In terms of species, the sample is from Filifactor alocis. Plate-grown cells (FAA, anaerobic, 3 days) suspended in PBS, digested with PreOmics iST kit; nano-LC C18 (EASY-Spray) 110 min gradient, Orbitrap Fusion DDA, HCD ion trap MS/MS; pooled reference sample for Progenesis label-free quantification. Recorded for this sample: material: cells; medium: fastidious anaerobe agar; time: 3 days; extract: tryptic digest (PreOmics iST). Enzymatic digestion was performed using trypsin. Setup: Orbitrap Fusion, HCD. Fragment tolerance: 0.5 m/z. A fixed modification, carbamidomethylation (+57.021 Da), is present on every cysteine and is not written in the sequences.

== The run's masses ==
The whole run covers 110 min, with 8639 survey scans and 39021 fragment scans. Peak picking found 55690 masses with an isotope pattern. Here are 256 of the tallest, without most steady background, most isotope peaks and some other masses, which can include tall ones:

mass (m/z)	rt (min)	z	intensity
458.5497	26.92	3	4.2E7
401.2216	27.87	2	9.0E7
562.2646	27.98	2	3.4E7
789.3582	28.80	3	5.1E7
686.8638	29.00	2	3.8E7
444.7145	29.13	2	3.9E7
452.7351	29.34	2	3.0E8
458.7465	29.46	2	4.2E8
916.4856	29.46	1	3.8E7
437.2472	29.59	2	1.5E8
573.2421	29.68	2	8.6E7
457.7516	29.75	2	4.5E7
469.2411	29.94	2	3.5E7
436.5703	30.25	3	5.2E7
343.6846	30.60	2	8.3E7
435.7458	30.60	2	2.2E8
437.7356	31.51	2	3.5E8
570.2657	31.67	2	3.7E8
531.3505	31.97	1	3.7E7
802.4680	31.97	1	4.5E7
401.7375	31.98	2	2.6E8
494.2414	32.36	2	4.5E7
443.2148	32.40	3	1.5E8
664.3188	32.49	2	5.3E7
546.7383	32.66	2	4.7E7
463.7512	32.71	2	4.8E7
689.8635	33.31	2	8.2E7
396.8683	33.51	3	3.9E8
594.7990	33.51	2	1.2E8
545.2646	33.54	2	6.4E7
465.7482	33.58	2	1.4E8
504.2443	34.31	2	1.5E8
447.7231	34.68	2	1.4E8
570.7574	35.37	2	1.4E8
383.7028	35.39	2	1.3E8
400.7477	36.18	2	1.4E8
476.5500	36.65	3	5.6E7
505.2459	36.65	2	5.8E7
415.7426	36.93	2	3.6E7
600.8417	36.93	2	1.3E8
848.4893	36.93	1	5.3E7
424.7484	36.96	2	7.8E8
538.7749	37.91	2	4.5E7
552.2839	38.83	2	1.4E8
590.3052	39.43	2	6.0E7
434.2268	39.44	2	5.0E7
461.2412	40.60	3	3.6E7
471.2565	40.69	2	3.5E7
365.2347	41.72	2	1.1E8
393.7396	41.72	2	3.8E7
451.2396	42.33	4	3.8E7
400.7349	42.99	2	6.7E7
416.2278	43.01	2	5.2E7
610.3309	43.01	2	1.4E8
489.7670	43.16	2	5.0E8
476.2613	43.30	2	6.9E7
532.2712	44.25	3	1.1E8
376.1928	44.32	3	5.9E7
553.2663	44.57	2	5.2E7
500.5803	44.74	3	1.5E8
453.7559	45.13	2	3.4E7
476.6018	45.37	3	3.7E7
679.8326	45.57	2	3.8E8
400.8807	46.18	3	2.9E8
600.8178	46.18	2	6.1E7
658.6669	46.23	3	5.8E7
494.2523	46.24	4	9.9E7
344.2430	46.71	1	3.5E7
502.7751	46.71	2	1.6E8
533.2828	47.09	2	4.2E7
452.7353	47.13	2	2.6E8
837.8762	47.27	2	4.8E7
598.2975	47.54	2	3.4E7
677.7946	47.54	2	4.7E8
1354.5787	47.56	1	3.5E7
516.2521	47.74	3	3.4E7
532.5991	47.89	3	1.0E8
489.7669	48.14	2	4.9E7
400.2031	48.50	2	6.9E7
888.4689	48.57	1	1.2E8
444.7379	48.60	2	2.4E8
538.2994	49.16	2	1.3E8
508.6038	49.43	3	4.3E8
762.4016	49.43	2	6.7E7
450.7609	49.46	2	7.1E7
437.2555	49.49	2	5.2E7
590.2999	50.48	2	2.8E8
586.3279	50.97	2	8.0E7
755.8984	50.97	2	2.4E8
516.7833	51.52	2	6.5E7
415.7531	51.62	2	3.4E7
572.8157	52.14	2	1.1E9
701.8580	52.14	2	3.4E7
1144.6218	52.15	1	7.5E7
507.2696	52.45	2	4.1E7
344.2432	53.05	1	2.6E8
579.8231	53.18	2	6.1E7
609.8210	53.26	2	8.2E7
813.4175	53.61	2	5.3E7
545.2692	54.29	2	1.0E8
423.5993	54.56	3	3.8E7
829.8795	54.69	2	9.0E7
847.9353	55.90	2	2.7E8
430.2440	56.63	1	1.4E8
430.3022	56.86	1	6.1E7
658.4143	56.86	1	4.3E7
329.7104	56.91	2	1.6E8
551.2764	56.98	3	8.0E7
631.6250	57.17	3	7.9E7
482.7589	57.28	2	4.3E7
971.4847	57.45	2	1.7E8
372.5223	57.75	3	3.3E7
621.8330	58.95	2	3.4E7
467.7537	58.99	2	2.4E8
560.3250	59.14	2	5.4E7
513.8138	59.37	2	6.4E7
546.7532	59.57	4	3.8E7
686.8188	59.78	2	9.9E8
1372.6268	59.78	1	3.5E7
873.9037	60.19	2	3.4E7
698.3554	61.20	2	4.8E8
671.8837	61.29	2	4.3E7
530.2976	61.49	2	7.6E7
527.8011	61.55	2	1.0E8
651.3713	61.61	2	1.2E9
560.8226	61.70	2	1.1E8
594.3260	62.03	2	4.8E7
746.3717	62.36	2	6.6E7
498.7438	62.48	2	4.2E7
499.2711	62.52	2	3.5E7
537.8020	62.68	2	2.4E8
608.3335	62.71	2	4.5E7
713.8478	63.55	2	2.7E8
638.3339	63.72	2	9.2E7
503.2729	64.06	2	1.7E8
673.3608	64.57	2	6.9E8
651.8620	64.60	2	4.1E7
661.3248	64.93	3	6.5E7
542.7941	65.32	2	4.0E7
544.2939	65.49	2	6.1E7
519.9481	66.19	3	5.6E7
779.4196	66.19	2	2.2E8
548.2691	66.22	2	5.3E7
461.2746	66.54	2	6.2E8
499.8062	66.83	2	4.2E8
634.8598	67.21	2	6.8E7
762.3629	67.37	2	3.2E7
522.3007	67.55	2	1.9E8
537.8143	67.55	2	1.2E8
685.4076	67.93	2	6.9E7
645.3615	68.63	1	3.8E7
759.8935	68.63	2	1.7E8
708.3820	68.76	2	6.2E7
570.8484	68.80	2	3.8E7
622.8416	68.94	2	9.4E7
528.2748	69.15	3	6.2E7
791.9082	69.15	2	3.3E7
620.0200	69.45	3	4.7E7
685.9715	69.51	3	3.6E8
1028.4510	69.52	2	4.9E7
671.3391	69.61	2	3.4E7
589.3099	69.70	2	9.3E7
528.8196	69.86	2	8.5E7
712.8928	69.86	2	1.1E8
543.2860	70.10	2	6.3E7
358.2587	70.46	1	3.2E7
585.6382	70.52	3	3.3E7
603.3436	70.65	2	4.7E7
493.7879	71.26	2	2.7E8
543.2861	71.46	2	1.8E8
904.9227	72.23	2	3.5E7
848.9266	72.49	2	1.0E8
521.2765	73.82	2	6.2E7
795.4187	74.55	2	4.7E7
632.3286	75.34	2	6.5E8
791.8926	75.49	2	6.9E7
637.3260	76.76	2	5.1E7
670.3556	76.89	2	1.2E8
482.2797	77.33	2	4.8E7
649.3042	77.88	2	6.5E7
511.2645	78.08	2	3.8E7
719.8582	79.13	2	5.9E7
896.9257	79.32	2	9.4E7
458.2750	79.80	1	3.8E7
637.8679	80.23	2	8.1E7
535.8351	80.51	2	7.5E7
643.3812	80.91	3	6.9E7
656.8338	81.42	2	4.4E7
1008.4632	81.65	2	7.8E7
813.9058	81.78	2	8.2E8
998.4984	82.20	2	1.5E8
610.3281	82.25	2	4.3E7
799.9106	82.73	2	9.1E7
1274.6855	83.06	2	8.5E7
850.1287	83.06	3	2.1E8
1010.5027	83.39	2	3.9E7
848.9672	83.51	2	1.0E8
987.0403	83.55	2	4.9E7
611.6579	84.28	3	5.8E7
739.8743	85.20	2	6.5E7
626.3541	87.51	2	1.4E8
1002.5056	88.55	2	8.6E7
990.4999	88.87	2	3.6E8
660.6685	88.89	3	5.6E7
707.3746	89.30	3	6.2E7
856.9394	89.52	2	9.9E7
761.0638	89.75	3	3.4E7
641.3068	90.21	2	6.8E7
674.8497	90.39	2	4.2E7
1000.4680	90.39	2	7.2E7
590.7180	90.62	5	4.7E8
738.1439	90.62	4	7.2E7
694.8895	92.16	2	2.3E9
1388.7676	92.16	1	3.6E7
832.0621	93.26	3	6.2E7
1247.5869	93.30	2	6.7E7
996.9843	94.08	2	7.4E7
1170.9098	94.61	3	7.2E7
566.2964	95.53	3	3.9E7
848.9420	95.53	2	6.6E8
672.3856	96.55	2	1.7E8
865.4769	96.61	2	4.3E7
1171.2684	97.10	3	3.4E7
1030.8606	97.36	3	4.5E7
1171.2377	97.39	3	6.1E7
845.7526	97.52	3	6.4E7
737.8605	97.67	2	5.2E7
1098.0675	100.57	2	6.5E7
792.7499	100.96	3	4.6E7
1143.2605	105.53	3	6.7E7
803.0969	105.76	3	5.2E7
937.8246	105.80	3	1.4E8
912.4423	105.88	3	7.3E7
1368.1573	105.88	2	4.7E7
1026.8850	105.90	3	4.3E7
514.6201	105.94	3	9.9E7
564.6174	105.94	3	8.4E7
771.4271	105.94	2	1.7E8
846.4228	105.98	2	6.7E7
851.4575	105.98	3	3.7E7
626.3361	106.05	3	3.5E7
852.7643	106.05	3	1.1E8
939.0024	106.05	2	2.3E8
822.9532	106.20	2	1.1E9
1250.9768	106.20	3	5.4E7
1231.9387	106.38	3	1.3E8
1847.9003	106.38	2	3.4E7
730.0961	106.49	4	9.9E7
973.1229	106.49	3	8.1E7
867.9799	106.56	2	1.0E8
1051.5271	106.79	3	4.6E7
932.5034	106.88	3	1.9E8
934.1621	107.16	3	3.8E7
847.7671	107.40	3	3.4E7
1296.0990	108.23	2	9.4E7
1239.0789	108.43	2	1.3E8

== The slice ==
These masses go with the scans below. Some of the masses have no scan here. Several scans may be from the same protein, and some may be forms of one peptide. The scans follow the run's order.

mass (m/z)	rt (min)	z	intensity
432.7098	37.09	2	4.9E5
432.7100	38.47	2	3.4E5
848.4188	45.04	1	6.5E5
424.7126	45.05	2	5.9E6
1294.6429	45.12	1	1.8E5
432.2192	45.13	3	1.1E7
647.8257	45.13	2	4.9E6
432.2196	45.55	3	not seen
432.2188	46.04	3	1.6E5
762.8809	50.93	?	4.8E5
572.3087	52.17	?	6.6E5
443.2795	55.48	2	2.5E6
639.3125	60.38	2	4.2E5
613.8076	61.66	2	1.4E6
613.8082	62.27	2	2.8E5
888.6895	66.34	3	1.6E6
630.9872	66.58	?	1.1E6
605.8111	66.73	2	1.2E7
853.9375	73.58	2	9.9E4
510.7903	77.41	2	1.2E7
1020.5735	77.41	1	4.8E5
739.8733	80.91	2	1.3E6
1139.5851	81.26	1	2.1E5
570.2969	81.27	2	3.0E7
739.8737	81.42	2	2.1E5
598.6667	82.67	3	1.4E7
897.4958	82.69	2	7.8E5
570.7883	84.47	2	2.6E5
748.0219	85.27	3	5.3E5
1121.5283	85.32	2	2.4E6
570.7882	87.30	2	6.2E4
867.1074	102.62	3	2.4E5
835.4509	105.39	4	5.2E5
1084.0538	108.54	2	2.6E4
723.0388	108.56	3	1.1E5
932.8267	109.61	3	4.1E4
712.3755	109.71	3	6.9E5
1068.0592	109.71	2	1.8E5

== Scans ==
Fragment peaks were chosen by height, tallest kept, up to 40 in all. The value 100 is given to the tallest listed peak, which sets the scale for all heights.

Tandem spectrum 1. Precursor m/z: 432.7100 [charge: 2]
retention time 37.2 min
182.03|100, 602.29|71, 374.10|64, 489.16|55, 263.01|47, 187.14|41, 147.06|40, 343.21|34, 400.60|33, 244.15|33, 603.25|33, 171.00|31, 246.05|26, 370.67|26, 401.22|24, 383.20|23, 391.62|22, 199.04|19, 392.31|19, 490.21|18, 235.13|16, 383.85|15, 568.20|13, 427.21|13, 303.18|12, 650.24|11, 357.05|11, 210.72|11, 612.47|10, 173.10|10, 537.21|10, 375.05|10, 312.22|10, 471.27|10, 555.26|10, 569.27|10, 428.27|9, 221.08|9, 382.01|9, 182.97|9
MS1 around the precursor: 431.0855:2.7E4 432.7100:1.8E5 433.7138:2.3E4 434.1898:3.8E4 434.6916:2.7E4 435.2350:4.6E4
ID: DM[+15.9949]IDAGVK
Est. probability: 99%
Source protein: 2-oxoglutarate reductase (pdxB, D6GSV7)
What each peak is: 147.06 (y1), 246.05 (y2), 303.18 (y3), 374.10 (y4), 489.16 (y5), 602.29 (y6), 263.01 (b2), 375.05 (y4 isotope), 490.21 (y5 isotope), 603.25 (y6 isotope)

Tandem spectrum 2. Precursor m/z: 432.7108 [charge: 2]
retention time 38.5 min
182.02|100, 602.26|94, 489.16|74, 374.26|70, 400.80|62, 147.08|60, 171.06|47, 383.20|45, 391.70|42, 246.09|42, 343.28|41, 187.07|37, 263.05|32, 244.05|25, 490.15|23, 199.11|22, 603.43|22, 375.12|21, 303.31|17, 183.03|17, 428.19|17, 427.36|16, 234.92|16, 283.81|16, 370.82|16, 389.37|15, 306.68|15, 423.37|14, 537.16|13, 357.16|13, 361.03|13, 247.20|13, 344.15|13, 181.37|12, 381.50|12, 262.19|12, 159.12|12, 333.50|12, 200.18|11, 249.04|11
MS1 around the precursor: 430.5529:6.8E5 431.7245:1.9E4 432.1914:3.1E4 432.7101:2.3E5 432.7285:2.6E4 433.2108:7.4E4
Same precursor as scan 1. Recurring here: that scan's b2, y1, y2, y3, y4, y5 and y6.
ID: DM[+15.9949]IDAGVK
Est. probability: 99%
Source protein: 2-oxoglutarate reductase (pdxB, D6GSV7)
What each peak is: 147.08 (y1), 246.09 (y2), 303.31 (y3), 374.26 (y4), 489.16 (y5), 602.26 (y6), 263.05 (b2), 357.16 (y4-NH3), 234.92 (a2), 375.12 (y4 isotope), 490.15 (y5 isotope), 603.43 (y6 isotope)

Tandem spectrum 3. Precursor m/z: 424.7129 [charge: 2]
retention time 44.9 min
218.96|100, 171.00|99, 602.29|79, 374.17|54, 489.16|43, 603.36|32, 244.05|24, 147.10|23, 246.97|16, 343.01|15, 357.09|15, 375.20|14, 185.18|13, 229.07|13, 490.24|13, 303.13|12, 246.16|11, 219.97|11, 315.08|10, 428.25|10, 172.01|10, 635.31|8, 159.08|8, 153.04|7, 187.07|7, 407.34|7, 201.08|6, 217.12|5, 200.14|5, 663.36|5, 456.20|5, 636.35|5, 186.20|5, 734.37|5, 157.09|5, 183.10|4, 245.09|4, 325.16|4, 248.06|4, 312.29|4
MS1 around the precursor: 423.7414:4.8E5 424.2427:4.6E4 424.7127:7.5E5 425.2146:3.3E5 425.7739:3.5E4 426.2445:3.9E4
Against scan 1, this peptide measures about 15.99 Da lighter. Recurring here: scan 1's y1, y2, y3, y4, y5 and y6. Moved by the same mass: that scan's b2 to 246.97.
ID: DMIDAGVK
Est. probability: 99%
Source protein: 2-oxoglutarate reductase (pdxB, D6GSV7)
What each peak is: 147.10 (y1), 246.16 (y2), 303.13 (y3), 374.17 (y4), 489.16 (y5), 602.29 (y6), 246.97 (b2), 357.09 (y4-NH3), 218.96 (a2), 229.07 (y2-NH3 or b2-H2O), 375.20 (y4 isotope), 490.24 (y5 isotope), 603.36 (y6 isotope)

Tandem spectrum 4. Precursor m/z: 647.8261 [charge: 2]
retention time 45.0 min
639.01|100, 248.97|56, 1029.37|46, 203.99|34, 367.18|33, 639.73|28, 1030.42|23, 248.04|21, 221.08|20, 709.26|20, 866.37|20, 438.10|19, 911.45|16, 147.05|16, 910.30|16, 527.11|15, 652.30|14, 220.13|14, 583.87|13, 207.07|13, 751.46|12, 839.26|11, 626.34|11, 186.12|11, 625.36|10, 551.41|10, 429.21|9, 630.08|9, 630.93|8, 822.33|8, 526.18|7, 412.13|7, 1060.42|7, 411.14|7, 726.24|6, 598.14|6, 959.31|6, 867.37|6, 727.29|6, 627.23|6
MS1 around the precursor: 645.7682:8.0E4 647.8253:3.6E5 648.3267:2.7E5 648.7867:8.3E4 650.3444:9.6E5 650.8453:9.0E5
ID: QHYDVTLAYGK
Est. probability: 99%
Source protein: 2-oxoglutarate reductase (pdxB, D6GSV7)
What each peak is: 147.05 (y1), 203.99 (y2), 367.18 (y3), 438.10 (y4), 551.41 (y5), 652.30 (y6), 751.46 (y7), 866.37 (y8), 1029.37 (y9), 583.87 (y10^2+), 429.21 (b3), 186.12 (y2-H2O), 248.04 (b2-H2O), 248.97 (b2-NH3), 411.14 (b3-H2O), 412.13 (b3-NH3), 526.18 (b4-H2O), 527.11 (b4-NH3), 626.34 (b5-NH3), 726.24 (b6-H2O), 839.26 (b7-H2O), 910.30 (b8-H2O), 911.45 (b8-NH3), 639.01 (precursor-H2O^2+), 867.37 (y8 isotope), 1030.42 (y9 isotope)

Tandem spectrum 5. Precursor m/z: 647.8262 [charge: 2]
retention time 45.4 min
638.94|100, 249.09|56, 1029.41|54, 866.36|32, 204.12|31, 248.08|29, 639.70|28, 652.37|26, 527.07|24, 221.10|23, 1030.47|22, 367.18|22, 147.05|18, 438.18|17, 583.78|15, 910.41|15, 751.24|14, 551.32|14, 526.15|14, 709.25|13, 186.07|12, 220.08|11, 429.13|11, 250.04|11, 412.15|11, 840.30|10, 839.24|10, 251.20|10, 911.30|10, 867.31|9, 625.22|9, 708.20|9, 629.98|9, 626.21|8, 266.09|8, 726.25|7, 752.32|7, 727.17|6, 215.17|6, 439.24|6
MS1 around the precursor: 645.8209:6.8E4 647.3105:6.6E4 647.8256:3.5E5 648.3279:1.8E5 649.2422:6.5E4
The same precursor as scan 4 and at about the same time. Recurring here: that scan's y3, y4, y5, y6, y7, y8, y9 and y10^2+.
ID: QHYDVTLAYGK
Est. probability: 99%
Source protein: 2-oxoglutarate reductase (pdxB, D6GSV7)
What each peak is: 147.05 (y1), 204.12 (y2), 367.18 (y3), 438.18 (y4), 551.32 (y5), 652.37 (y6), 751.24 (y7), 866.36 (y8), 1029.41 (y9), 583.78 (y10^2+), 266.09 (b2), 429.13 (b3), 186.07 (y2-H2O), 248.08 (b2-H2O), 249.09 (b2-NH3), 412.15 (b3-NH3), 526.15 (b4-H2O), 527.07 (b4-NH3), 625.22 (b5-H2O), 726.25 (b6-H2O), 840.30 (b7-NH3), 910.41 (b8-H2O), 638.94 (precursor-H2O^2+), 439.24 (y4 isotope), 752.32 (y7 isotope), 867.31 (y8 isotope), 911.30 (b8-H2O isotope), 1030.47 (y9 isotope)

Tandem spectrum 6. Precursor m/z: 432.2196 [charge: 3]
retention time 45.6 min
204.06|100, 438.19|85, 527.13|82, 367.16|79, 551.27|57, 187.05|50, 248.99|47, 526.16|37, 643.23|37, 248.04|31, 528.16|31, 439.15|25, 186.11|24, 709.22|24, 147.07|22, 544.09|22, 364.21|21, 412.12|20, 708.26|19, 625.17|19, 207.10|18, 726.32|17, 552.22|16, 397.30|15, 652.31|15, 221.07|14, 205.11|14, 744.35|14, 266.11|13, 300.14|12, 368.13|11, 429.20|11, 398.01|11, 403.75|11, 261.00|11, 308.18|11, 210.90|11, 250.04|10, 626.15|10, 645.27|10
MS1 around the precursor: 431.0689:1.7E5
Same neutral mass as scan 4, at another charge. Recurring here: that scan's y1, y2, y3, y4, y5 and y6.
ID: QHYDVTLAYGK
Est. probability: 99%
Source protein: 2-oxoglutarate reductase (pdxB, D6GSV7)
What each peak is: 147.07 (y1), 204.06 (y2), 367.16 (y3), 438.19 (y4), 551.27 (y5), 652.31 (y6), 266.11 (b2), 544.09 (b4), 643.23 (b5), 744.35 (b6), 186.11 (y2-H2O), 187.05 (y2-NH3), 248.04 (b2-H2O), 412.12 (b3-NH3), 526.16 (b4-H2O), 527.13 (b4-NH3), 726.32 (b6-H2O), 429.20 (b3 or b7^2+), 368.13 (y3 isotope), 439.15 (y4 isotope), 528.16 (b4-NH3 isotope), 552.22 (y5 isotope)

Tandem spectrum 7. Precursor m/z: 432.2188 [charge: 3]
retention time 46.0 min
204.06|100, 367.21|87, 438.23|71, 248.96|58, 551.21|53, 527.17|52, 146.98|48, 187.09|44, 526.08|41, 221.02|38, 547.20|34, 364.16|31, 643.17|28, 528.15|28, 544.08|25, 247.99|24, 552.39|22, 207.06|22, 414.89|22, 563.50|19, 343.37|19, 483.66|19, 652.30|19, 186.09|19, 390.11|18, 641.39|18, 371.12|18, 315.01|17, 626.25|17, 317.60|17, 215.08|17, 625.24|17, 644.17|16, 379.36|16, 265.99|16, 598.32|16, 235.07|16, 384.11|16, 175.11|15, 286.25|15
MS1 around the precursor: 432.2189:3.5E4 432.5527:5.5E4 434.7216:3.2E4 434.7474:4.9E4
The same precursor as scan 6 and at about the same time. Shared peaks include that scan's b4, b5, y1, y2, y3, y4, y5 and y6.
ID: QHYDVTLAYGK
Est. probability: 99%
Source protein: 2-oxoglutarate reductase (pdxB, D6GSV7)
What each peak is: 146.98 (y1), 204.06 (y2), 367.21 (y3), 438.23 (y4), 551.21 (y5), 652.30 (y6), 265.99 (b2), 215.08 (b3^2+), 544.08 (b4), 643.17 (b5), 247.99 (b2-H2O), 526.08 (b4-H2O), 552.39 (y5 isotope)

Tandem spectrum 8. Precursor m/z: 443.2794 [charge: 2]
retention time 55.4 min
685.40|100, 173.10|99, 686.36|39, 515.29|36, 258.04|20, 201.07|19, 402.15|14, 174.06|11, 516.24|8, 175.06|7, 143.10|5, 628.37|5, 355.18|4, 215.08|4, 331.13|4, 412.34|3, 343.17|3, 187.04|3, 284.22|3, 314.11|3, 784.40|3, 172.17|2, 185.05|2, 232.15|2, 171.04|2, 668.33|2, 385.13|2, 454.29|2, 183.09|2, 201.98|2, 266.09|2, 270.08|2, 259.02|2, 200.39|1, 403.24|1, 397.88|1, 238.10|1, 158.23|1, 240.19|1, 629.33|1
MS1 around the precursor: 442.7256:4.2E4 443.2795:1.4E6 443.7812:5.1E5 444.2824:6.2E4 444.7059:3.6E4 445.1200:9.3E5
ID: TVGILAVGR
Est. probability: 99%
Source protein: 2-oxoglutarate reductase (pdxB, D6GSV7)
What each peak is: 175.06 (y1), 232.15 (y2), 331.13 (y3), 402.15 (y4), 515.29 (y5), 628.37 (y6), 685.40 (y7), 784.40 (y8), 201.07 (b2), 258.04 (b3), 215.08 (y2-NH3), 314.11 (y3-NH3), 173.10 (a2), 403.24 (y4 isotope), 516.24 (y5 isotope), 629.33 (y6 isotope), 686.36 (y7 isotope)

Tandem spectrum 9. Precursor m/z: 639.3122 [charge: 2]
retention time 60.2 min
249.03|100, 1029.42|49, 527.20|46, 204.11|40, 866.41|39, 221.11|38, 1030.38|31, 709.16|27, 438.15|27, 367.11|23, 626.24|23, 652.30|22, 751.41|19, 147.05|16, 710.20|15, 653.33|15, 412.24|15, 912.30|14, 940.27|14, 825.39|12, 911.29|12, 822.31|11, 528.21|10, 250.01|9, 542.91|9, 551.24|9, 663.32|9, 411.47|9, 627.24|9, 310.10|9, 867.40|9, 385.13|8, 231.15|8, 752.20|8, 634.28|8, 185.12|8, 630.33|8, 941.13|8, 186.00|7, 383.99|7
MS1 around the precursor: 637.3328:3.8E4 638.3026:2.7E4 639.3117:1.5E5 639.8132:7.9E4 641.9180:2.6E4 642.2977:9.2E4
Compared with scan 7, the neutral mass is about 17.02 Da lighter. Shared peaks include scan 7's y1, y2, y3, y4, y5 and y6. Moved by the same mass: scan 7's b2 to 249.03, b4 to 527.20, b5 to 626.24.
ID: [-17.0265]-QHYDVTLAYGK
Est. probability: 99%
Source protein: 2-oxoglutarate reductase (pdxB, D6GSV7)
What each peak is: 147.05 (y1), 204.11 (y2), 367.11 (y3), 438.15 (y4), 551.24 (y5), 652.30 (y6), 751.41 (y7), 866.41 (y8), 1029.42 (y9), 249.03 (b2), 412.24 (b3), 527.20 (b4), 626.24 (b5), 911.29 (b8), 634.28 (y6-H2O), 231.15 (b2-H2O), 709.16 (b6-H2O), 822.31 (b7-H2O), 221.11 (a2), 383.99 (a3), 630.33 (precursor-H2O^2+), 528.21 (b4 isotope), 627.24 (b5 isotope), 867.40 (y8 isotope), 1030.38 (y9 isotope)

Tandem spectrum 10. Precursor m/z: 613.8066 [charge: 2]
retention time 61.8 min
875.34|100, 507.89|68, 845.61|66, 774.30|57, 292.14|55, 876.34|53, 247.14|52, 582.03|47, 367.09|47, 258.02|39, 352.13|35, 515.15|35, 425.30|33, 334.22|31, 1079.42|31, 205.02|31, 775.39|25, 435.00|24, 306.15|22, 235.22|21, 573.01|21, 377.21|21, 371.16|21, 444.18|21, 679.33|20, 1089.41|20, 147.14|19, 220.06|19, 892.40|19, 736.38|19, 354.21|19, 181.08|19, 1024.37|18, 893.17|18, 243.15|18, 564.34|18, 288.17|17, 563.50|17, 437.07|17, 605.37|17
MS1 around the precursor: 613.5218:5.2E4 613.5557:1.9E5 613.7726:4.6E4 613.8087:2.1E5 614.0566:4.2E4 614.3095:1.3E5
ID: M[+15.9949]GFTGNLLTEK
Est. probability: 99%
Source protein: 2-oxoglutarate reductase (pdxB, D6GSV7)
What each peak is: 147.14 (y1), 377.21 (y3), 774.30 (y7), 875.34 (y8), 1079.42 (y10), 205.02 (b2), 352.13 (b3), 435.00 (b4-H2O), 775.39 (y7 isotope), 876.34 (y8 isotope)

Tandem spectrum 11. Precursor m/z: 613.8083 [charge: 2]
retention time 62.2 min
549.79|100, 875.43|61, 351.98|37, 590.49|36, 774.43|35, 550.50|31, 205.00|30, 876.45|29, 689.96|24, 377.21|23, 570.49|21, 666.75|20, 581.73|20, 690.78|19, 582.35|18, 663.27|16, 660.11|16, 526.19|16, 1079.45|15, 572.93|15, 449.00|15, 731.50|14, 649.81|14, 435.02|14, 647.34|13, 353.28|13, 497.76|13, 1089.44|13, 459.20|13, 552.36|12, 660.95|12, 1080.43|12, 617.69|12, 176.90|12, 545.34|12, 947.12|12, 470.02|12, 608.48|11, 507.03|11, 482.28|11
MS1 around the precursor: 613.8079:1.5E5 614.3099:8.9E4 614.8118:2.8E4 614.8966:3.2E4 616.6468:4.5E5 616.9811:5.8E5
Same precursor as scan 10 and at about the same time. Recurring here: scan 10's b2, b3, y3, y7, y8 and y10.
ID: M[+15.9949]GFTGNLLTEK
Est. probability: 99%
Source protein: 2-oxoglutarate reductase (pdxB, D6GSV7)
What each peak is: 377.21 (y3), 774.43 (y7), 875.43 (y8), 1079.45 (y10), 205.00 (b2), 351.98 (b3), 435.02 (b4-H2O), 176.90 (a2), 876.45 (y8 isotope)

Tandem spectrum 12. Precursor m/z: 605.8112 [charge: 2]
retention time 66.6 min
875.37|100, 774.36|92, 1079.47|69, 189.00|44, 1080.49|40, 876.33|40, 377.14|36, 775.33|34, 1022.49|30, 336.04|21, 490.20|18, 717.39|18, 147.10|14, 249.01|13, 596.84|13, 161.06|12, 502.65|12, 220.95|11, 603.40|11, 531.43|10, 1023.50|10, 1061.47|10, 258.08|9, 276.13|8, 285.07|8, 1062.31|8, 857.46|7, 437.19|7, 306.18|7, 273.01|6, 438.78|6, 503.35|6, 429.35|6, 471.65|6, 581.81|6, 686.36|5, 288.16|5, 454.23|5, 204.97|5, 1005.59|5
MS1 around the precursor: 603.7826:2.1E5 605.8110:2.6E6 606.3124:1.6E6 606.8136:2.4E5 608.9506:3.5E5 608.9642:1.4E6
Against scan 10, the neutral mass is about 15.99 Da lighter. Recurring here: scan 10's y1, y3, y7, y8 and y10. Shifted by that mass: that scan's b2 to 189.00, b3 to 336.04.
ID: MGFTGNLLTEK
Est. probability: 99%
Source protein: 2-oxoglutarate reductase (pdxB, D6GSV7)
What each peak is: 147.10 (y1), 276.13 (y2), 377.14 (y3), 490.20 (y4), 603.40 (y5), 717.39 (y6), 774.36 (y7), 875.37 (y8), 1022.49 (y9), 1079.47 (y10), 189.00 (b2), 336.04 (b3), 437.19 (b4), 258.08 (y2-H2O), 857.46 (y8-H2O), 429.35 (y8-H2O^2+), 1005.59 (y9-NH3), 502.65 (y9-H2O^2+), 1061.47 (y10-H2O), 531.43 (y10-H2O^2+), 161.06 (a2), 596.84 (precursor-H2O^2+), 775.33 (y7 isotope), 876.33 (y8 isotope), 1023.50 (y9 isotope), 1062.31 (y10-H2O isotope), 1080.49 (y10 isotope)

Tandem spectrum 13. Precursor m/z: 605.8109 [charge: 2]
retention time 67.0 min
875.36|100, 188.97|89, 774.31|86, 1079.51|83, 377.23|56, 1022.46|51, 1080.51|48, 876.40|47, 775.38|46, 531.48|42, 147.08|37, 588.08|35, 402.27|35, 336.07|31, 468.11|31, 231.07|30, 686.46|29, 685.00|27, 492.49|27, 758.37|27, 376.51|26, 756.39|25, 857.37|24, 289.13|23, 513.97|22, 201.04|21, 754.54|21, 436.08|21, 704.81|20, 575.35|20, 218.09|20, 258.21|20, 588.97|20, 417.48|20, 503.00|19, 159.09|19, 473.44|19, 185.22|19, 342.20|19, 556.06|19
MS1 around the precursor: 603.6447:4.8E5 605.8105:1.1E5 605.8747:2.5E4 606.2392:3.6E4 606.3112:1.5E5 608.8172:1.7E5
The same precursor as scan 12 and at about the same time. The peaks in common include scan 12's b2, b3, y1, y3, y7, y8, y9 and y10.
ID: MGFTGNLLTEK
Est. probability: 99%
Source protein: 2-oxoglutarate reductase (pdxB, D6GSV7)
What each peak is: 147.08 (y1), 377.23 (y3), 774.31 (y7), 875.36 (y8), 1022.46 (y9), 1079.51 (y10), 188.97 (b2), 336.07 (b3), 756.39 (y7-H2O), 857.37 (y8-H2O), 775.38 (y7 isotope), 876.40 (y8 isotope), 1080.51 (y10 isotope)

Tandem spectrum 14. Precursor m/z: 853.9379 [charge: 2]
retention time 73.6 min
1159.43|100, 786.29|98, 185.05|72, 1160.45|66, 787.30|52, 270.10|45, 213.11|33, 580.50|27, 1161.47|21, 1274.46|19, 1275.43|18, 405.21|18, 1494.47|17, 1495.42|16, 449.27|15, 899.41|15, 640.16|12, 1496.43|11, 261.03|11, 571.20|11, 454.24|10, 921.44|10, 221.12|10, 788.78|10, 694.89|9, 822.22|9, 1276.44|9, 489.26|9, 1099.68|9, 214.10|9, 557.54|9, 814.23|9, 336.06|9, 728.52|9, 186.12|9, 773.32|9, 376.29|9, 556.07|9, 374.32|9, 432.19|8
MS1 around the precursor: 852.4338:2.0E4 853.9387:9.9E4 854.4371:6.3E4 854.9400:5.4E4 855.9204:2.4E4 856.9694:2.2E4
ID: VIGYDPYLPQEVADK
Est. probability: 99%
Source protein: 2-oxoglutarate reductase (pdxB, D6GSV7)
What each peak is: 432.19 (y4), 786.29 (y7), 899.41 (y8), 1159.43 (y10), 580.50 (y10^2+), 1274.46 (y11), 1494.47 (y13), 213.11 (b2), 270.10 (b3), 921.44 (b8), 571.20 (y10-H2O^2+), 185.05 (a2), 405.21 (a4), 787.30 (y7 isotope), 1160.45 (y10 isotope), 1495.42 (y13 isotope)

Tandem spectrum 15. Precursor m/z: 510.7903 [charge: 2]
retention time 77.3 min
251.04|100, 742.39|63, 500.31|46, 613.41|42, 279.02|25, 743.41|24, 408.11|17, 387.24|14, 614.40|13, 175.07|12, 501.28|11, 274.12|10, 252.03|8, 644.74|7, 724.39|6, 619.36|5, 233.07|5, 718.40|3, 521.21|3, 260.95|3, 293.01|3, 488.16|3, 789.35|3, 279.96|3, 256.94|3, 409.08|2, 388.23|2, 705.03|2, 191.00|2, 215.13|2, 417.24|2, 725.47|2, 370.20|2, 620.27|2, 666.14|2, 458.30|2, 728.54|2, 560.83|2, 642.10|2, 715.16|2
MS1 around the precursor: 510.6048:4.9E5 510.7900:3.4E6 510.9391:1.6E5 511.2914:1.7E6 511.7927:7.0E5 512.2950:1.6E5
ID: DYEILIVR
Est. probability: 99%
Source protein: 2-oxoglutarate reductase (pdxB, D6GSV7)
What each peak is: 175.07 (y1), 274.12 (y2), 387.24 (y3), 500.31 (y4), 613.41 (y5), 742.39 (y6), 279.02 (b2), 408.11 (b3), 521.21 (b4), 370.20 (y3-NH3), 724.39 (y6-H2O), 260.95 (b2-H2O), 251.04 (a2), 388.23 (y3 isotope), 409.08 (b3 isotope), 501.28 (y4 isotope), 614.40 (y5 isotope), 743.41 (y6 isotope)

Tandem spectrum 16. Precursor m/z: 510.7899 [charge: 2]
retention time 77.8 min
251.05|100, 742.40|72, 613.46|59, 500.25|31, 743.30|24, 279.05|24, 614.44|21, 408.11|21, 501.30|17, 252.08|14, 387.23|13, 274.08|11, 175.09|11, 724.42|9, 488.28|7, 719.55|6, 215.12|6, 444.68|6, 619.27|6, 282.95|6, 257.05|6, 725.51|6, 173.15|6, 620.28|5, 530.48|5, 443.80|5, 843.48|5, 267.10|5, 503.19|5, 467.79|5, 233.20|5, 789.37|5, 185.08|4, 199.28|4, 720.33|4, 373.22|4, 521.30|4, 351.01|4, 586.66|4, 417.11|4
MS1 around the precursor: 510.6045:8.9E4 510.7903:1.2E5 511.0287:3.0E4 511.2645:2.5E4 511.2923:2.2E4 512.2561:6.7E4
Same precursor as scan 15 and at about the same time. Shared peaks include scan 15's b3, b4, y1, y2, y3, y4, y5 and y6.
ID: DYEILIVR
Est. probability: 99%
Source protein: 2-oxoglutarate reductase (pdxB, D6GSV7)
What each peak is: 175.09 (y1), 274.08 (y2), 387.23 (y3), 500.25 (y4), 613.46 (y5), 742.40 (y6), 279.05 (b2), 408.11 (b3), 521.30 (b4), 257.05 (y2-NH3), 724.42 (y6-H2O), 503.19 (b4-H2O), 251.05 (a2), 614.44 (y5 isotope), 743.30 (y6 isotope)

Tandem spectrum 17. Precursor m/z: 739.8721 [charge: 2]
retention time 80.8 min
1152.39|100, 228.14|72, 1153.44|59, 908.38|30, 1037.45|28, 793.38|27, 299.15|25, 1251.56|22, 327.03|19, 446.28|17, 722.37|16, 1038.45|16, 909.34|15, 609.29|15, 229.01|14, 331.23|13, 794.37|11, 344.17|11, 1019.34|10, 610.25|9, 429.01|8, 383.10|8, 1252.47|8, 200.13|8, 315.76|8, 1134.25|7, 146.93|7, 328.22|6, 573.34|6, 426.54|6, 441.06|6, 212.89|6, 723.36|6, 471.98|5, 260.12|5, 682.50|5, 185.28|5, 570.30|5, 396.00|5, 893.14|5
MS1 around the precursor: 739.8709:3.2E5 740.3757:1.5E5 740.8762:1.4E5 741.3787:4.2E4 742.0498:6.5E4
ID: GGLVDEDALYDALK
Est. probability: 99%
Source protein: 2-oxoglutarate reductase (pdxB, D6GSV7)
What each peak is: 146.93 (y1), 260.12 (y2), 331.23 (y3), 446.28 (y4), 609.29 (y5), 722.37 (y6), 793.38 (y7), 908.38 (y8), 1037.45 (y9), 1152.39 (y10), 1251.56 (y11), 228.14 (b3), 327.03 (b4), 200.13 (a3), 299.15 (a4), 723.36 (y6 isotope), 794.37 (y7 isotope), 909.34 (y8 isotope), 1038.45 (y9 isotope), 1153.44 (y10 isotope), 1252.47 (y11 isotope)

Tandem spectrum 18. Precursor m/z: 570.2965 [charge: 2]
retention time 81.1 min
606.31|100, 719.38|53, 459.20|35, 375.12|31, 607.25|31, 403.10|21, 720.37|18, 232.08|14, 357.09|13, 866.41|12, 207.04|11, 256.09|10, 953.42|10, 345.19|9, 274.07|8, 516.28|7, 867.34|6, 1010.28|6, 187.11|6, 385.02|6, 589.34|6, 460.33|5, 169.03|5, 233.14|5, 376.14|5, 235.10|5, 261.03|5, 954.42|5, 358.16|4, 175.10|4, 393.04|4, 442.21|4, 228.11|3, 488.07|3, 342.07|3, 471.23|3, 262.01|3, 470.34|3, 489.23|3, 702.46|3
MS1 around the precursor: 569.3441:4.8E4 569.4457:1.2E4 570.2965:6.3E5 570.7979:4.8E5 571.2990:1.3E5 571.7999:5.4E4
ID: EGSFLFNLGR
Est. probability: 99%
Source protein: 2-oxoglutarate reductase (pdxB, D6GSV7)
What each peak is: 175.10 (y1), 232.08 (y2), 345.19 (y3), 459.20 (y4), 606.31 (y5), 719.38 (y6), 866.41 (y7), 953.42 (y8), 187.11 (b2), 274.07 (b3), 442.21 (y4-NH3), 589.34 (y5-NH3), 169.03 (b2-H2O), 256.09 (b3-H2O), 403.10 (b4-H2O), 516.28 (b5-H2O), 393.04 (a4), 460.33 (y4 isotope), 607.25 (y5 isotope), 720.37 (y6 isotope), 867.34 (y7 isotope), 954.42 (y8 isotope)

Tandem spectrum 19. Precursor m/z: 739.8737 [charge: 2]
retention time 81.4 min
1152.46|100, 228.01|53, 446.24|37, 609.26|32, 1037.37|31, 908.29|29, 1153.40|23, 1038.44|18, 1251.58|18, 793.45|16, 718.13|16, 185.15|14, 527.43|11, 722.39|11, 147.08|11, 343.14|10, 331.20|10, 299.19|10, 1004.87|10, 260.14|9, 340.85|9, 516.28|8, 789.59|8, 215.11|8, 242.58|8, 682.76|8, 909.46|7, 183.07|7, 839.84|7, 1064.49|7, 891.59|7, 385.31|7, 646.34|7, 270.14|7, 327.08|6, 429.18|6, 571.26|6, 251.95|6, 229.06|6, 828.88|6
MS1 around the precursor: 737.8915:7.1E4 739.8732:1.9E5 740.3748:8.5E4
The same precursor as scan 17. The peaks in common include scan 17's y4, y5, y6, y7, y8, y9, y10 and y11.
ID: GGLVDEDALYDALK
Est. probability: 99%
Source protein: 2-oxoglutarate reductase (pdxB, D6GSV7)
What each peak is: 147.08 (y1), 260.14 (y2), 331.20 (y3), 446.24 (y4), 609.26 (y5), 722.39 (y6), 793.45 (y7), 908.29 (y8), 1037.37 (y9), 1152.46 (y10), 1251.58 (y11), 682.76 (y12^2+), 228.01 (b3), 327.08 (b4), 571.26 (b6), 429.18 (y4-NH3), 299.19 (a4), 909.46 (y8 isotope), 1038.44 (y9 isotope), 1153.40 (y10 isotope)

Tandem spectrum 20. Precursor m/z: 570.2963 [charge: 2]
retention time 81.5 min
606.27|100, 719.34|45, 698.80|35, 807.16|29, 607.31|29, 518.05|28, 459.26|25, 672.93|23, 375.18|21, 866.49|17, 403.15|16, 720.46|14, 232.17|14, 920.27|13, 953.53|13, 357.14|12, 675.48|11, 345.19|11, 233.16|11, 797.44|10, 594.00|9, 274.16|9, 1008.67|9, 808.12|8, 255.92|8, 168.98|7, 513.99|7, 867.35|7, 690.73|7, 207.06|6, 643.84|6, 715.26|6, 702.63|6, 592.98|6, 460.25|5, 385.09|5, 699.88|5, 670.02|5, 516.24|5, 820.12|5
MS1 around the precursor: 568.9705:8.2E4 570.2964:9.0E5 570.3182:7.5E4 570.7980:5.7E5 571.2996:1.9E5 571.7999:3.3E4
Same precursor as scan 18 and at about the same time. Shared peaks include scan 18's b3, y2, y3, y4, y5, y6, y7 and y8.
ID: EGSFLFNLGR
Est. probability: 99%
Source protein: 2-oxoglutarate reductase (pdxB, D6GSV7)
What each peak is: 232.17 (y2), 345.19 (y3), 459.26 (y4), 606.27 (y5), 719.34 (y6), 866.49 (y7), 953.53 (y8), 274.16 (b3), 168.98 (b2-H2O), 403.15 (b4-H2O), 516.24 (b5-H2O), 460.25 (y4 isotope), 607.31 (y5 isotope), 720.46 (y6 isotope), 867.35 (y7 isotope)

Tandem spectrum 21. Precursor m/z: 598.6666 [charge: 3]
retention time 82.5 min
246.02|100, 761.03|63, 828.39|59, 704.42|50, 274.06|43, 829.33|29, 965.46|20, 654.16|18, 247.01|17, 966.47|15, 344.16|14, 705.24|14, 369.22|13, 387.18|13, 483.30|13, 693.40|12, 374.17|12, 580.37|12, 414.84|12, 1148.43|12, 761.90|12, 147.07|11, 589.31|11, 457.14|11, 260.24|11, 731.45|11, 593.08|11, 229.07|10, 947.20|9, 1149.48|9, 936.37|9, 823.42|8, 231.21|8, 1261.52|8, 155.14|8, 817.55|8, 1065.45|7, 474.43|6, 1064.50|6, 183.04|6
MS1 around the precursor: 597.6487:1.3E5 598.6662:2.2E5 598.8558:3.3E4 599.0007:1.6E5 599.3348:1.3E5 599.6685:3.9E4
ID: CLITELVHPSGVDILK
Est. probability: 99%
Source protein: 2-oxoglutarate reductase (pdxB, D6GSV7)
What each peak is: 147.07 (y1), 260.24 (y2), 731.45 (y7), 828.39 (y8), 414.84 (y8^2+), 965.46 (y9), 483.30 (y9^2+), 1064.50 (y10), 589.31 (y11^2+), 704.42 (y13^2+), 761.03 (y14^2+), 817.55 (y15^2+), 274.06 (b2), 387.18 (b3), 474.43 (y9-H2O^2+), 580.37 (y11-H2O^2+), 369.22 (b3-H2O), 246.02 (a2), 654.16 (y12^2+ or b12^2+)

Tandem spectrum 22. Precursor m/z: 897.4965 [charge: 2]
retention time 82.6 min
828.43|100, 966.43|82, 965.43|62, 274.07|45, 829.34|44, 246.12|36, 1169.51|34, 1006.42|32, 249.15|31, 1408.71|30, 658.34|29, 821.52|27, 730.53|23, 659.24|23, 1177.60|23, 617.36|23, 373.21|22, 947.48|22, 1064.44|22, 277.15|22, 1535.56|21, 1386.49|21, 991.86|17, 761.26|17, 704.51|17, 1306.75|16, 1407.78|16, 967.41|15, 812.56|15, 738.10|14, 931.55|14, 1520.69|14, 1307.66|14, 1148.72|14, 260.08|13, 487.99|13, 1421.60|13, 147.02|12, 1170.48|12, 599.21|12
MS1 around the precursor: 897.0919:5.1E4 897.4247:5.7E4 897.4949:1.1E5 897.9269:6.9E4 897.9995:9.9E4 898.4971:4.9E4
The same neutral mass as scan 21, in a different charge state and at about the same time. Shared peaks include that scan's b2, y1, y2, y8, y9, y10 and y13^2+.
ID: CLITELVHPSGVDILK
Est. probability: 99%
Source protein: 2-oxoglutarate reductase (pdxB, D6GSV7)
What each peak is: 147.02 (y1), 260.08 (y2), 373.21 (y3), 828.43 (y8), 965.43 (y9), 1064.44 (y10), 1177.60 (y11), 1306.75 (y12), 1407.78 (y13), 704.51 (y13^2+), 1520.69 (y14), 274.07 (b2), 617.36 (b5), 966.43 (b8), 1421.60 (b13), 947.48 (y9-H2O), 599.21 (b5-H2O), 246.12 (a2), 967.41 (b8 isotope), 1307.66 (y12 isotope)

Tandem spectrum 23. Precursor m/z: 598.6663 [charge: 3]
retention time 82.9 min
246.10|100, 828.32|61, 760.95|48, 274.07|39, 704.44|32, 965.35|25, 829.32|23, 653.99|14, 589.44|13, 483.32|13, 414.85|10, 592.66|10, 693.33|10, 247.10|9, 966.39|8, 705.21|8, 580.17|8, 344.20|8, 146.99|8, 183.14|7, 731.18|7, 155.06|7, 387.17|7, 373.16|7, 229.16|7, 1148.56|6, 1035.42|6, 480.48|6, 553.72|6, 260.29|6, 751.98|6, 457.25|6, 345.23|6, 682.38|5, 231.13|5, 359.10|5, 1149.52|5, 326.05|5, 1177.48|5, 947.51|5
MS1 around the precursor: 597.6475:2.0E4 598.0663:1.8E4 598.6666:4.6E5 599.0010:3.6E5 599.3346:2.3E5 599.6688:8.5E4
The same precursor as scan 21 and at about the same time. The peaks in common include scan 21's y7, y8, y8^2+, y9, y9^2+, y11^2+, y13^2+ and y14^2+.
ID: CLITELVHPSGVDILK
Est. probability: 99%
Source protein: 2-oxoglutarate reductase (pdxB, D6GSV7)
What each peak is: 146.99 (y1), 373.16 (y3), 731.18 (y7), 828.32 (y8), 414.85 (y8^2+), 965.35 (y9), 483.32 (y9^2+), 1177.48 (y11), 589.44 (y11^2+), 704.44 (y13^2+), 760.95 (y14^2+), 274.07 (b2), 387.17 (b3), 947.51 (y9-H2O), 751.98 (y14-H2O^2+), 246.10 (a2), 359.10 (a3), 653.99 (y12^2+ or b12^2+), 592.66 (precursor-H2O^3+)

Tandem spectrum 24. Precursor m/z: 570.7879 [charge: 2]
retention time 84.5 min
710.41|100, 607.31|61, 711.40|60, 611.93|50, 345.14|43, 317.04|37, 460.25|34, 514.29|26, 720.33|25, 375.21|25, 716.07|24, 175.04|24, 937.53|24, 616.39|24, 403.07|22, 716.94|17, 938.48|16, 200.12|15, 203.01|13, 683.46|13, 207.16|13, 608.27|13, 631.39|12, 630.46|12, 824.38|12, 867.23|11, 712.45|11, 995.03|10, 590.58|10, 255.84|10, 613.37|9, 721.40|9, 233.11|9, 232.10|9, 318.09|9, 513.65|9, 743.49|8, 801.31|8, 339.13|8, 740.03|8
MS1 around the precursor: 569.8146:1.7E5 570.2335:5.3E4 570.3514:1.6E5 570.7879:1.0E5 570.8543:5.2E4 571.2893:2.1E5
Relative to scan 18, this peptide measures about 0.98 Da heavier. The peaks in common include scan 18's y1, y2 and y3.
ID: EGSFLFN[+0.9840]LGR
Est. probability: 99%
Source protein: 2-oxoglutarate reductase (pdxB, D6GSV7)
What each peak is: 175.04 (y1), 232.10 (y2), 345.14 (y3), 460.25 (y4), 607.31 (y5), 720.33 (y6), 403.07 (b4-H2O), 608.27 (y5 isotope), 721.40 (y6 isotope)

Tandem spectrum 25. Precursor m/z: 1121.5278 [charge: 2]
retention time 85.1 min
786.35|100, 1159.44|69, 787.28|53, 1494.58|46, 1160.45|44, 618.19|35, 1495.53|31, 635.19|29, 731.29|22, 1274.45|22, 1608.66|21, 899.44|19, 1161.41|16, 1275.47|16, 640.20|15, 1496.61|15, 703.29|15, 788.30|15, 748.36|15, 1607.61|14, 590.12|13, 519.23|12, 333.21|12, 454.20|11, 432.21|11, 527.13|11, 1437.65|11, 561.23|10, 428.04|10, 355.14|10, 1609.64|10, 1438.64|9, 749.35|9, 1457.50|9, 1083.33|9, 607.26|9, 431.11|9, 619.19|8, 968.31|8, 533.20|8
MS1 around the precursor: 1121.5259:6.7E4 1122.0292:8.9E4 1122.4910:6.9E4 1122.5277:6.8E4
Against scan 14, the neutral mass is about 535.18 Da heavier. Shared peaks include that scan's y4, y7, y8, y10, y11 and y13. Moved by the same mass: scan 14's b2 to 748.36 (b7 here).
ID: GFGCNVIGYDPYLPQEVADK
Est. probability: 99%
Source protein: 2-oxoglutarate reductase (pdxB, D6GSV7)
What each peak is: 333.21 (y3), 432.21 (y4), 561.23 (y5), 786.35 (y7), 899.44 (y8), 1159.44 (y10), 1274.45 (y11), 1437.65 (y12), 1494.58 (y13), 1607.61 (y14), 635.19 (b6), 748.36 (b7), 968.31 (b9), 1083.33 (b10), 519.23 (b5-NH3), 618.19 (b6-NH3), 731.29 (b7-NH3), 533.20 (b10-H2O^2+), 607.26 (a6), 619.19 (b6-NH3 isotope), 749.35 (b7 isotope), 787.28 (y7 isotope), 1160.45 (y10 isotope), 1275.47 (y11 isotope), 1495.53 (y13 isotope)

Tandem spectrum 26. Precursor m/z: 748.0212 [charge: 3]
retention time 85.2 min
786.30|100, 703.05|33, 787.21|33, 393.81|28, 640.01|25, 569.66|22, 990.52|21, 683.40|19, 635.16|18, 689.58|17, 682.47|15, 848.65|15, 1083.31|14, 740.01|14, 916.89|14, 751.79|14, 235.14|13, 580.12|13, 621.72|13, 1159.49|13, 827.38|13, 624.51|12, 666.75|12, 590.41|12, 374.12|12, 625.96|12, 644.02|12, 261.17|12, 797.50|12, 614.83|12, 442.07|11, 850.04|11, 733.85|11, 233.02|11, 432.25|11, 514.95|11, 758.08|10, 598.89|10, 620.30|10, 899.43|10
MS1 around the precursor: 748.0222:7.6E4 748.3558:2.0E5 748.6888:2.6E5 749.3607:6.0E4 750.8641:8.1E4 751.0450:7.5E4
Same neutral mass as scan 25, at another charge and at about the same time. Recurring here: scan 25's b6, b10, y4, y7, y8 and y10.
ID: GFGCNVIGYDPYLPQEVADK
Est. probability: 90%
Source protein: 2-oxoglutarate reductase (pdxB, D6GSV7)
What each peak is: 432.25 (y4), 786.30 (y7), 393.81 (y7^2+), 899.43 (y8), 1159.49 (y10), 580.12 (y10^2+), 635.16 (b6), 1083.31 (b10), 787.21 (y7 isotope)

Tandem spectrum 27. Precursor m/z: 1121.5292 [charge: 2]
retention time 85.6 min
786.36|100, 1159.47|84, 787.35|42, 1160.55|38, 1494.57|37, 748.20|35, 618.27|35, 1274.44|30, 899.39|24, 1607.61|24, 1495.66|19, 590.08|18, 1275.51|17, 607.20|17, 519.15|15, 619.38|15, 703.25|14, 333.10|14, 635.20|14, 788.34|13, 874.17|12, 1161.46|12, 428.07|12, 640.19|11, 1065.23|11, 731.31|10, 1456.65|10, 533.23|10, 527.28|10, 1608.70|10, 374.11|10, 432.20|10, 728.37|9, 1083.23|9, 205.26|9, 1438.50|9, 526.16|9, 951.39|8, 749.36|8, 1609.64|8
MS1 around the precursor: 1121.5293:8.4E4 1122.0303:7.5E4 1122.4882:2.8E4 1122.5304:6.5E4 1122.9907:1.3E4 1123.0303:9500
The same neutral mass as scan 26, in a different charge state and at about the same time. The peaks in common include scan 26's b6, b10, y4, y7, y8 and y10.
ID: GFGCNVIGYDPYLPQEVADK
Est. probability: 90%
Source protein: 2-oxoglutarate reductase (pdxB, D6GSV7)
What each peak is: 333.10 (y3), 432.20 (y4), 786.36 (y7), 899.39 (y8), 1159.47 (y10), 1274.44 (y11), 1494.57 (y13), 1607.61 (y14), 635.20 (b6), 748.20 (b7), 1083.23 (b10), 1456.65 (b13), 519.15 (b5-NH3), 731.31 (b7-NH3), 951.39 (b9-NH3), 1065.23 (b10-H2O), 1438.50 (b13-H2O), 607.20 (a6), 749.36 (b7 isotope), 787.35 (y7 isotope), 1160.55 (y10 isotope), 1275.51 (y11 isotope), 1495.66 (y13 isotope), 1608.70 (y14 isotope)

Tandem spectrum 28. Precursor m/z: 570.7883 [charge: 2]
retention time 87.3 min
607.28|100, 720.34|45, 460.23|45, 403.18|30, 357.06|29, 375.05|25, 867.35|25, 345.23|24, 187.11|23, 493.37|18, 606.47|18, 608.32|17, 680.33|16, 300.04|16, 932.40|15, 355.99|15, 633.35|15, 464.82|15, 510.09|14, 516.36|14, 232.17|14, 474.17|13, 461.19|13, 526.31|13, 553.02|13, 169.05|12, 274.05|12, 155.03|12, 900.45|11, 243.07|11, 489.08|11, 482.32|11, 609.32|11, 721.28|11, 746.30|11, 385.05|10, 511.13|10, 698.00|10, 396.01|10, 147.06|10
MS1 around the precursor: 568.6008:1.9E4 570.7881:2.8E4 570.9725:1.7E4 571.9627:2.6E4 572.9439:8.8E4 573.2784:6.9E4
The same precursor as scan 24, but 3 min later. The peaks in common include that scan's y2, y3, y4, y5 and y6.
ID: EGSFLFN[+0.9840]LGR
Est. probability: 99%
Source protein: 2-oxoglutarate reductase (pdxB, D6GSV7)
What each peak is: 232.17 (y2), 345.23 (y3), 460.23 (y4), 607.28 (y5), 720.34 (y6), 867.35 (y7), 187.11 (b2), 274.05 (b3), 169.05 (b2-H2O), 403.18 (b4-H2O), 461.19 (y4 isotope), 608.32 (y5 isotope), 721.28 (y6 isotope)

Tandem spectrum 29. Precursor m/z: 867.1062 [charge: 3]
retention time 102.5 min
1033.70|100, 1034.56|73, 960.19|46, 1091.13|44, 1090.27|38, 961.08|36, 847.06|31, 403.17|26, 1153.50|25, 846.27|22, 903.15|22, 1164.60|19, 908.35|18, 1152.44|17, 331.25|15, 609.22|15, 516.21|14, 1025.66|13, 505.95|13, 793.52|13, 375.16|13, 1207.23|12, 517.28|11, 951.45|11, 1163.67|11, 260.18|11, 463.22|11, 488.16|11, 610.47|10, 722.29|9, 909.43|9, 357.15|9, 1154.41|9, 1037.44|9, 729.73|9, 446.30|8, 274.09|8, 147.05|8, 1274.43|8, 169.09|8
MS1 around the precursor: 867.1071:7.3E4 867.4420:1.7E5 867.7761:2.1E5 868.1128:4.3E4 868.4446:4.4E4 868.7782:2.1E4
Relative to scan 19, the neutral mass is about 1120.56 Da heavier. Recurring here: that scan's y2, y3, y4, y5, y6, y7, y9 and y10.
ID: EGSFLFNLGRGGLVDEDALYDALK
Est. probability: 99%
Source protein: 2-oxoglutarate reductase (pdxB, D6GSV7)
What each peak is: 147.05 (y1), 260.18 (y2), 331.25 (y3), 446.30 (y4), 609.22 (y5), 722.29 (y6), 793.52 (y7), 1037.44 (y9), 1152.44 (y10), 903.15 (y17^2+), 960.19 (y18^2+), 1033.70 (y19^2+), 1090.27 (y20^2+), 1163.67 (y21^2+), 1207.23 (y22^2+), 274.09 (b3), 169.09 (b2-H2O), 403.17 (b4-H2O), 516.21 (b5-H2O), 846.27 (y16^2+ or b16^2+), 908.35 (y8 or b8), 951.45 (y18-NH3^2+ or y18-H2O^2+)

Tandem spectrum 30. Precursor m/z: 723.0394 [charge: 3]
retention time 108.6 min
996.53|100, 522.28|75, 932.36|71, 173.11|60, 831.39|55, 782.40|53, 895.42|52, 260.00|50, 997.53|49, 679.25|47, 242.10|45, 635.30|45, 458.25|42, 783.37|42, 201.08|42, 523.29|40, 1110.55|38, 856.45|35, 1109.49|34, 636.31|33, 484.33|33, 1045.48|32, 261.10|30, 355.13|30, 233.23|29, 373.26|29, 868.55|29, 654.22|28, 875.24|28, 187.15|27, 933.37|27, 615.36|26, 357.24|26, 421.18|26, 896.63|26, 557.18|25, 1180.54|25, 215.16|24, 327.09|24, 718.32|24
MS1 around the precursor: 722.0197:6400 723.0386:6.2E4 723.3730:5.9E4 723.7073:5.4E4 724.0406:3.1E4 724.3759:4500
ID: DGSIDSVAELALTLM[+15.9949]LTVM[+15.9949]R
Est. probability: 99%
Source protein: 2-oxoglutarate reductase (pdxB, D6GSV7)
What each peak is: 421.18 (y3), 522.28 (y4), 635.30 (y5), 782.40 (y6), 895.42 (y7), 996.53 (y8), 1109.49 (y9), 1180.54 (y10), 173.11 (b2), 260.00 (b3), 187.15 (b4^2+), 242.10 (b3-H2O), 355.13 (b4-H2O), 557.18 (b6-H2O), 373.26 (b4 or b8^2+), 997.53 (y8 isotope)

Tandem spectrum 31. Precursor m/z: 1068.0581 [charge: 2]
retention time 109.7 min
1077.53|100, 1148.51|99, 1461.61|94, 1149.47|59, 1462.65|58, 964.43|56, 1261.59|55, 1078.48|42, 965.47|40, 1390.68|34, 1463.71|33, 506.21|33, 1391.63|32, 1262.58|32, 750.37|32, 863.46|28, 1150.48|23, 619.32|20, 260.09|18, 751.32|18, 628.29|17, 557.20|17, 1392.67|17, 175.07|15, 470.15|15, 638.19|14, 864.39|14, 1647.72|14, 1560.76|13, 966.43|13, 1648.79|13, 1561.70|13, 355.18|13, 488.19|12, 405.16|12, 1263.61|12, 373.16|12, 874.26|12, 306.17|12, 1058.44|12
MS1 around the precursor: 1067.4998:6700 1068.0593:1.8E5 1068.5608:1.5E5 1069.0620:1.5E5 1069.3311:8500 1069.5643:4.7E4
Compared with scan 30, the neutral mass is about 31.99 Da lighter. Recurring here: that scan's b3. Shifted by that mass: that scan's y6 to 750.37, y7 to 863.46, y8 to 964.43, y9 to 1077.53, y10 to 1148.51.
ID: DGSIDSVAELALTLMLTVMR
Est. probability: 99%
Source protein: 2-oxoglutarate reductase (pdxB, D6GSV7)
What each peak is: 175.07 (y1), 306.17 (y2), 405.16 (y3), 506.21 (y4), 619.32 (y5), 750.37 (y6), 863.46 (y7), 964.43 (y8), 1077.53 (y9), 1148.51 (y10), 1261.59 (y11), 1390.68 (y12), 1461.61 (y13), 1560.76 (y14), 1647.72 (y15), 260.09 (b3), 373.16 (b4), 874.26 (b9), 1058.44 (b11), 355.18 (b4-H2O), 470.15 (b5-H2O), 557.20 (b6-H2O), 488.19 (b5 or y4-H2O), 751.32 (y6 isotope), 864.39 (y7 isotope), 965.47 (y8 isotope), 1078.48 (y9 isotope), 1149.47 (y10 isotope), 1262.58 (y11 isotope), 1391.63 (y12 isotope), 1462.65 (y13 isotope), 1561.70 (y14 isotope), 1648.79 (y15 isotope)

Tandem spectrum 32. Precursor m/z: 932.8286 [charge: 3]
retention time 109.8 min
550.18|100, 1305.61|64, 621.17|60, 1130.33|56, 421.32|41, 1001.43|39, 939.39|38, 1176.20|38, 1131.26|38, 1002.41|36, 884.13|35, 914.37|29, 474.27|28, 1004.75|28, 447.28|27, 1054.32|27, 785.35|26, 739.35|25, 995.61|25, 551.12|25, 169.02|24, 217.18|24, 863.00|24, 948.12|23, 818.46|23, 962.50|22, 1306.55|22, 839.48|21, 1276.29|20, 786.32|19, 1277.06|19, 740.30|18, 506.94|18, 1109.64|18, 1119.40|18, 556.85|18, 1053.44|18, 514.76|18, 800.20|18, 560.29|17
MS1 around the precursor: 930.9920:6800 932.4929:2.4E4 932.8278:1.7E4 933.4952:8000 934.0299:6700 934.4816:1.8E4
ID: LMSLDEVLKTADILSIHMPLTPETK selected as M+1
Est. probability: 90%
Source protein: 2-oxoglutarate reductase (pdxB, D6GSV7)
What each peak is: 474.27 (y4), 785.35 (y7), 1053.44 (y9), 884.13 (y16^2+), 948.12 (y17^2+), 1004.75 (y18^2+), 1176.20 (y21^2+), 1276.29 (y23^2+), 560.29 (b5), 1130.33 (b10), 995.61 (y18-H2O^2+), 1109.64 (y20-H2O^2+), 863.00 (b16-H2O^2+), 217.18 (a2), 1054.32 (y19^2+ or b19^2+), 1131.26 (b10 isotope)

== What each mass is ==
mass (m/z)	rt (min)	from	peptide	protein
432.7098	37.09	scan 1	DM[+15.9949]IDAGVK	pdxB
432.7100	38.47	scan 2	DM[+15.9949]IDAGVK	pdxB
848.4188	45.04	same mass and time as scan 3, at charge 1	DMIDAGVK	pdxB
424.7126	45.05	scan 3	DMIDAGVK	pdxB
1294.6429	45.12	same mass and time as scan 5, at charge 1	QHYDVTLAYGK	pdxB
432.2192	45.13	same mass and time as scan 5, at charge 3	QHYDVTLAYGK	pdxB
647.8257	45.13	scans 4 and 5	QHYDVTLAYGK	pdxB
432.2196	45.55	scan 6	QHYDVTLAYGK	pdxB
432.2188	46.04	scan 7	QHYDVTLAYGK	pdxB
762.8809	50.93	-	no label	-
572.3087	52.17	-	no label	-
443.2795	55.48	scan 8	TVGILAVGR	pdxB
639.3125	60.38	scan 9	[-17.0265]-QHYDVTLAYGK	pdxB
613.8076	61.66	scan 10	M[+15.9949]GFTGNLLTEK	pdxB
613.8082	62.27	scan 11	M[+15.9949]GFTGNLLTEK	pdxB
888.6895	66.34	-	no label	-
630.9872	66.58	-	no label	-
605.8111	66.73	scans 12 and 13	MGFTGNLLTEK	pdxB
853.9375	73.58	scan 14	VIGYDPYLPQEVADK	pdxB
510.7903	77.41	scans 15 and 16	DYEILIVR	pdxB
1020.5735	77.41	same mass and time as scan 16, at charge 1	DYEILIVR	pdxB
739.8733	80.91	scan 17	GGLVDEDALYDALK	pdxB
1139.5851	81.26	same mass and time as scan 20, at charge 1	EGSFLFNLGR	pdxB
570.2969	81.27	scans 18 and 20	EGSFLFNLGR	pdxB
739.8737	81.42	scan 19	GGLVDEDALYDALK	pdxB
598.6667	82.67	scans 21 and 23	CLITELVHPSGVDILK	pdxB
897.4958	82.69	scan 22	CLITELVHPSGVDILK	pdxB
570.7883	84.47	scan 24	EGSFLFN[+0.9840]LGR	pdxB
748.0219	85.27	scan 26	GFGCNVIGYDPYLPQEVADK	pdxB
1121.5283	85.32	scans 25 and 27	GFGCNVIGYDPYLPQEVADK	pdxB
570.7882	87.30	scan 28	EGSFLFN[+0.9840]LGR	pdxB
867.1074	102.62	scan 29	EGSFLFNLGRGGLVDEDALYDALK	pdxB
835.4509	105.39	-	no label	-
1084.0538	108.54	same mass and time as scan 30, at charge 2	DGSIDSVAELALTLM[+15.9949]LTVM[+15.9949]R	pdxB
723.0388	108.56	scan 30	DGSIDSVAELALTLM[+15.9949]LTVM[+15.9949]R	pdxB
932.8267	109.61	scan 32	LMSLDEVLKTADILSIHMPLTPETK selected as M+1	pdxB
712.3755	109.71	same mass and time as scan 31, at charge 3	DGSIDSVAELALTLMLTVMR	pdxB
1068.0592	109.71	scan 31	DGSIDSVAELALTLMLTVMR	pdxB

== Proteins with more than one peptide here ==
- Scans 1, 2, 3, 4, 5, 6, 7, 8, 9, 10, 11, 12, 13, 14, 15, 16, 17, 18, 19, 20, 21, 22, 23, 24, 25, 26, 27, 28, 29, 30, 31 and 32: 13 peptides of 2-oxoglutarate reductase (pdxB, D6GSV7). These scans cover residues 3-29, 40-47, 55-62, 93-112, 129-148, 159-178, 183-207 and 220-243 of its 303 residues.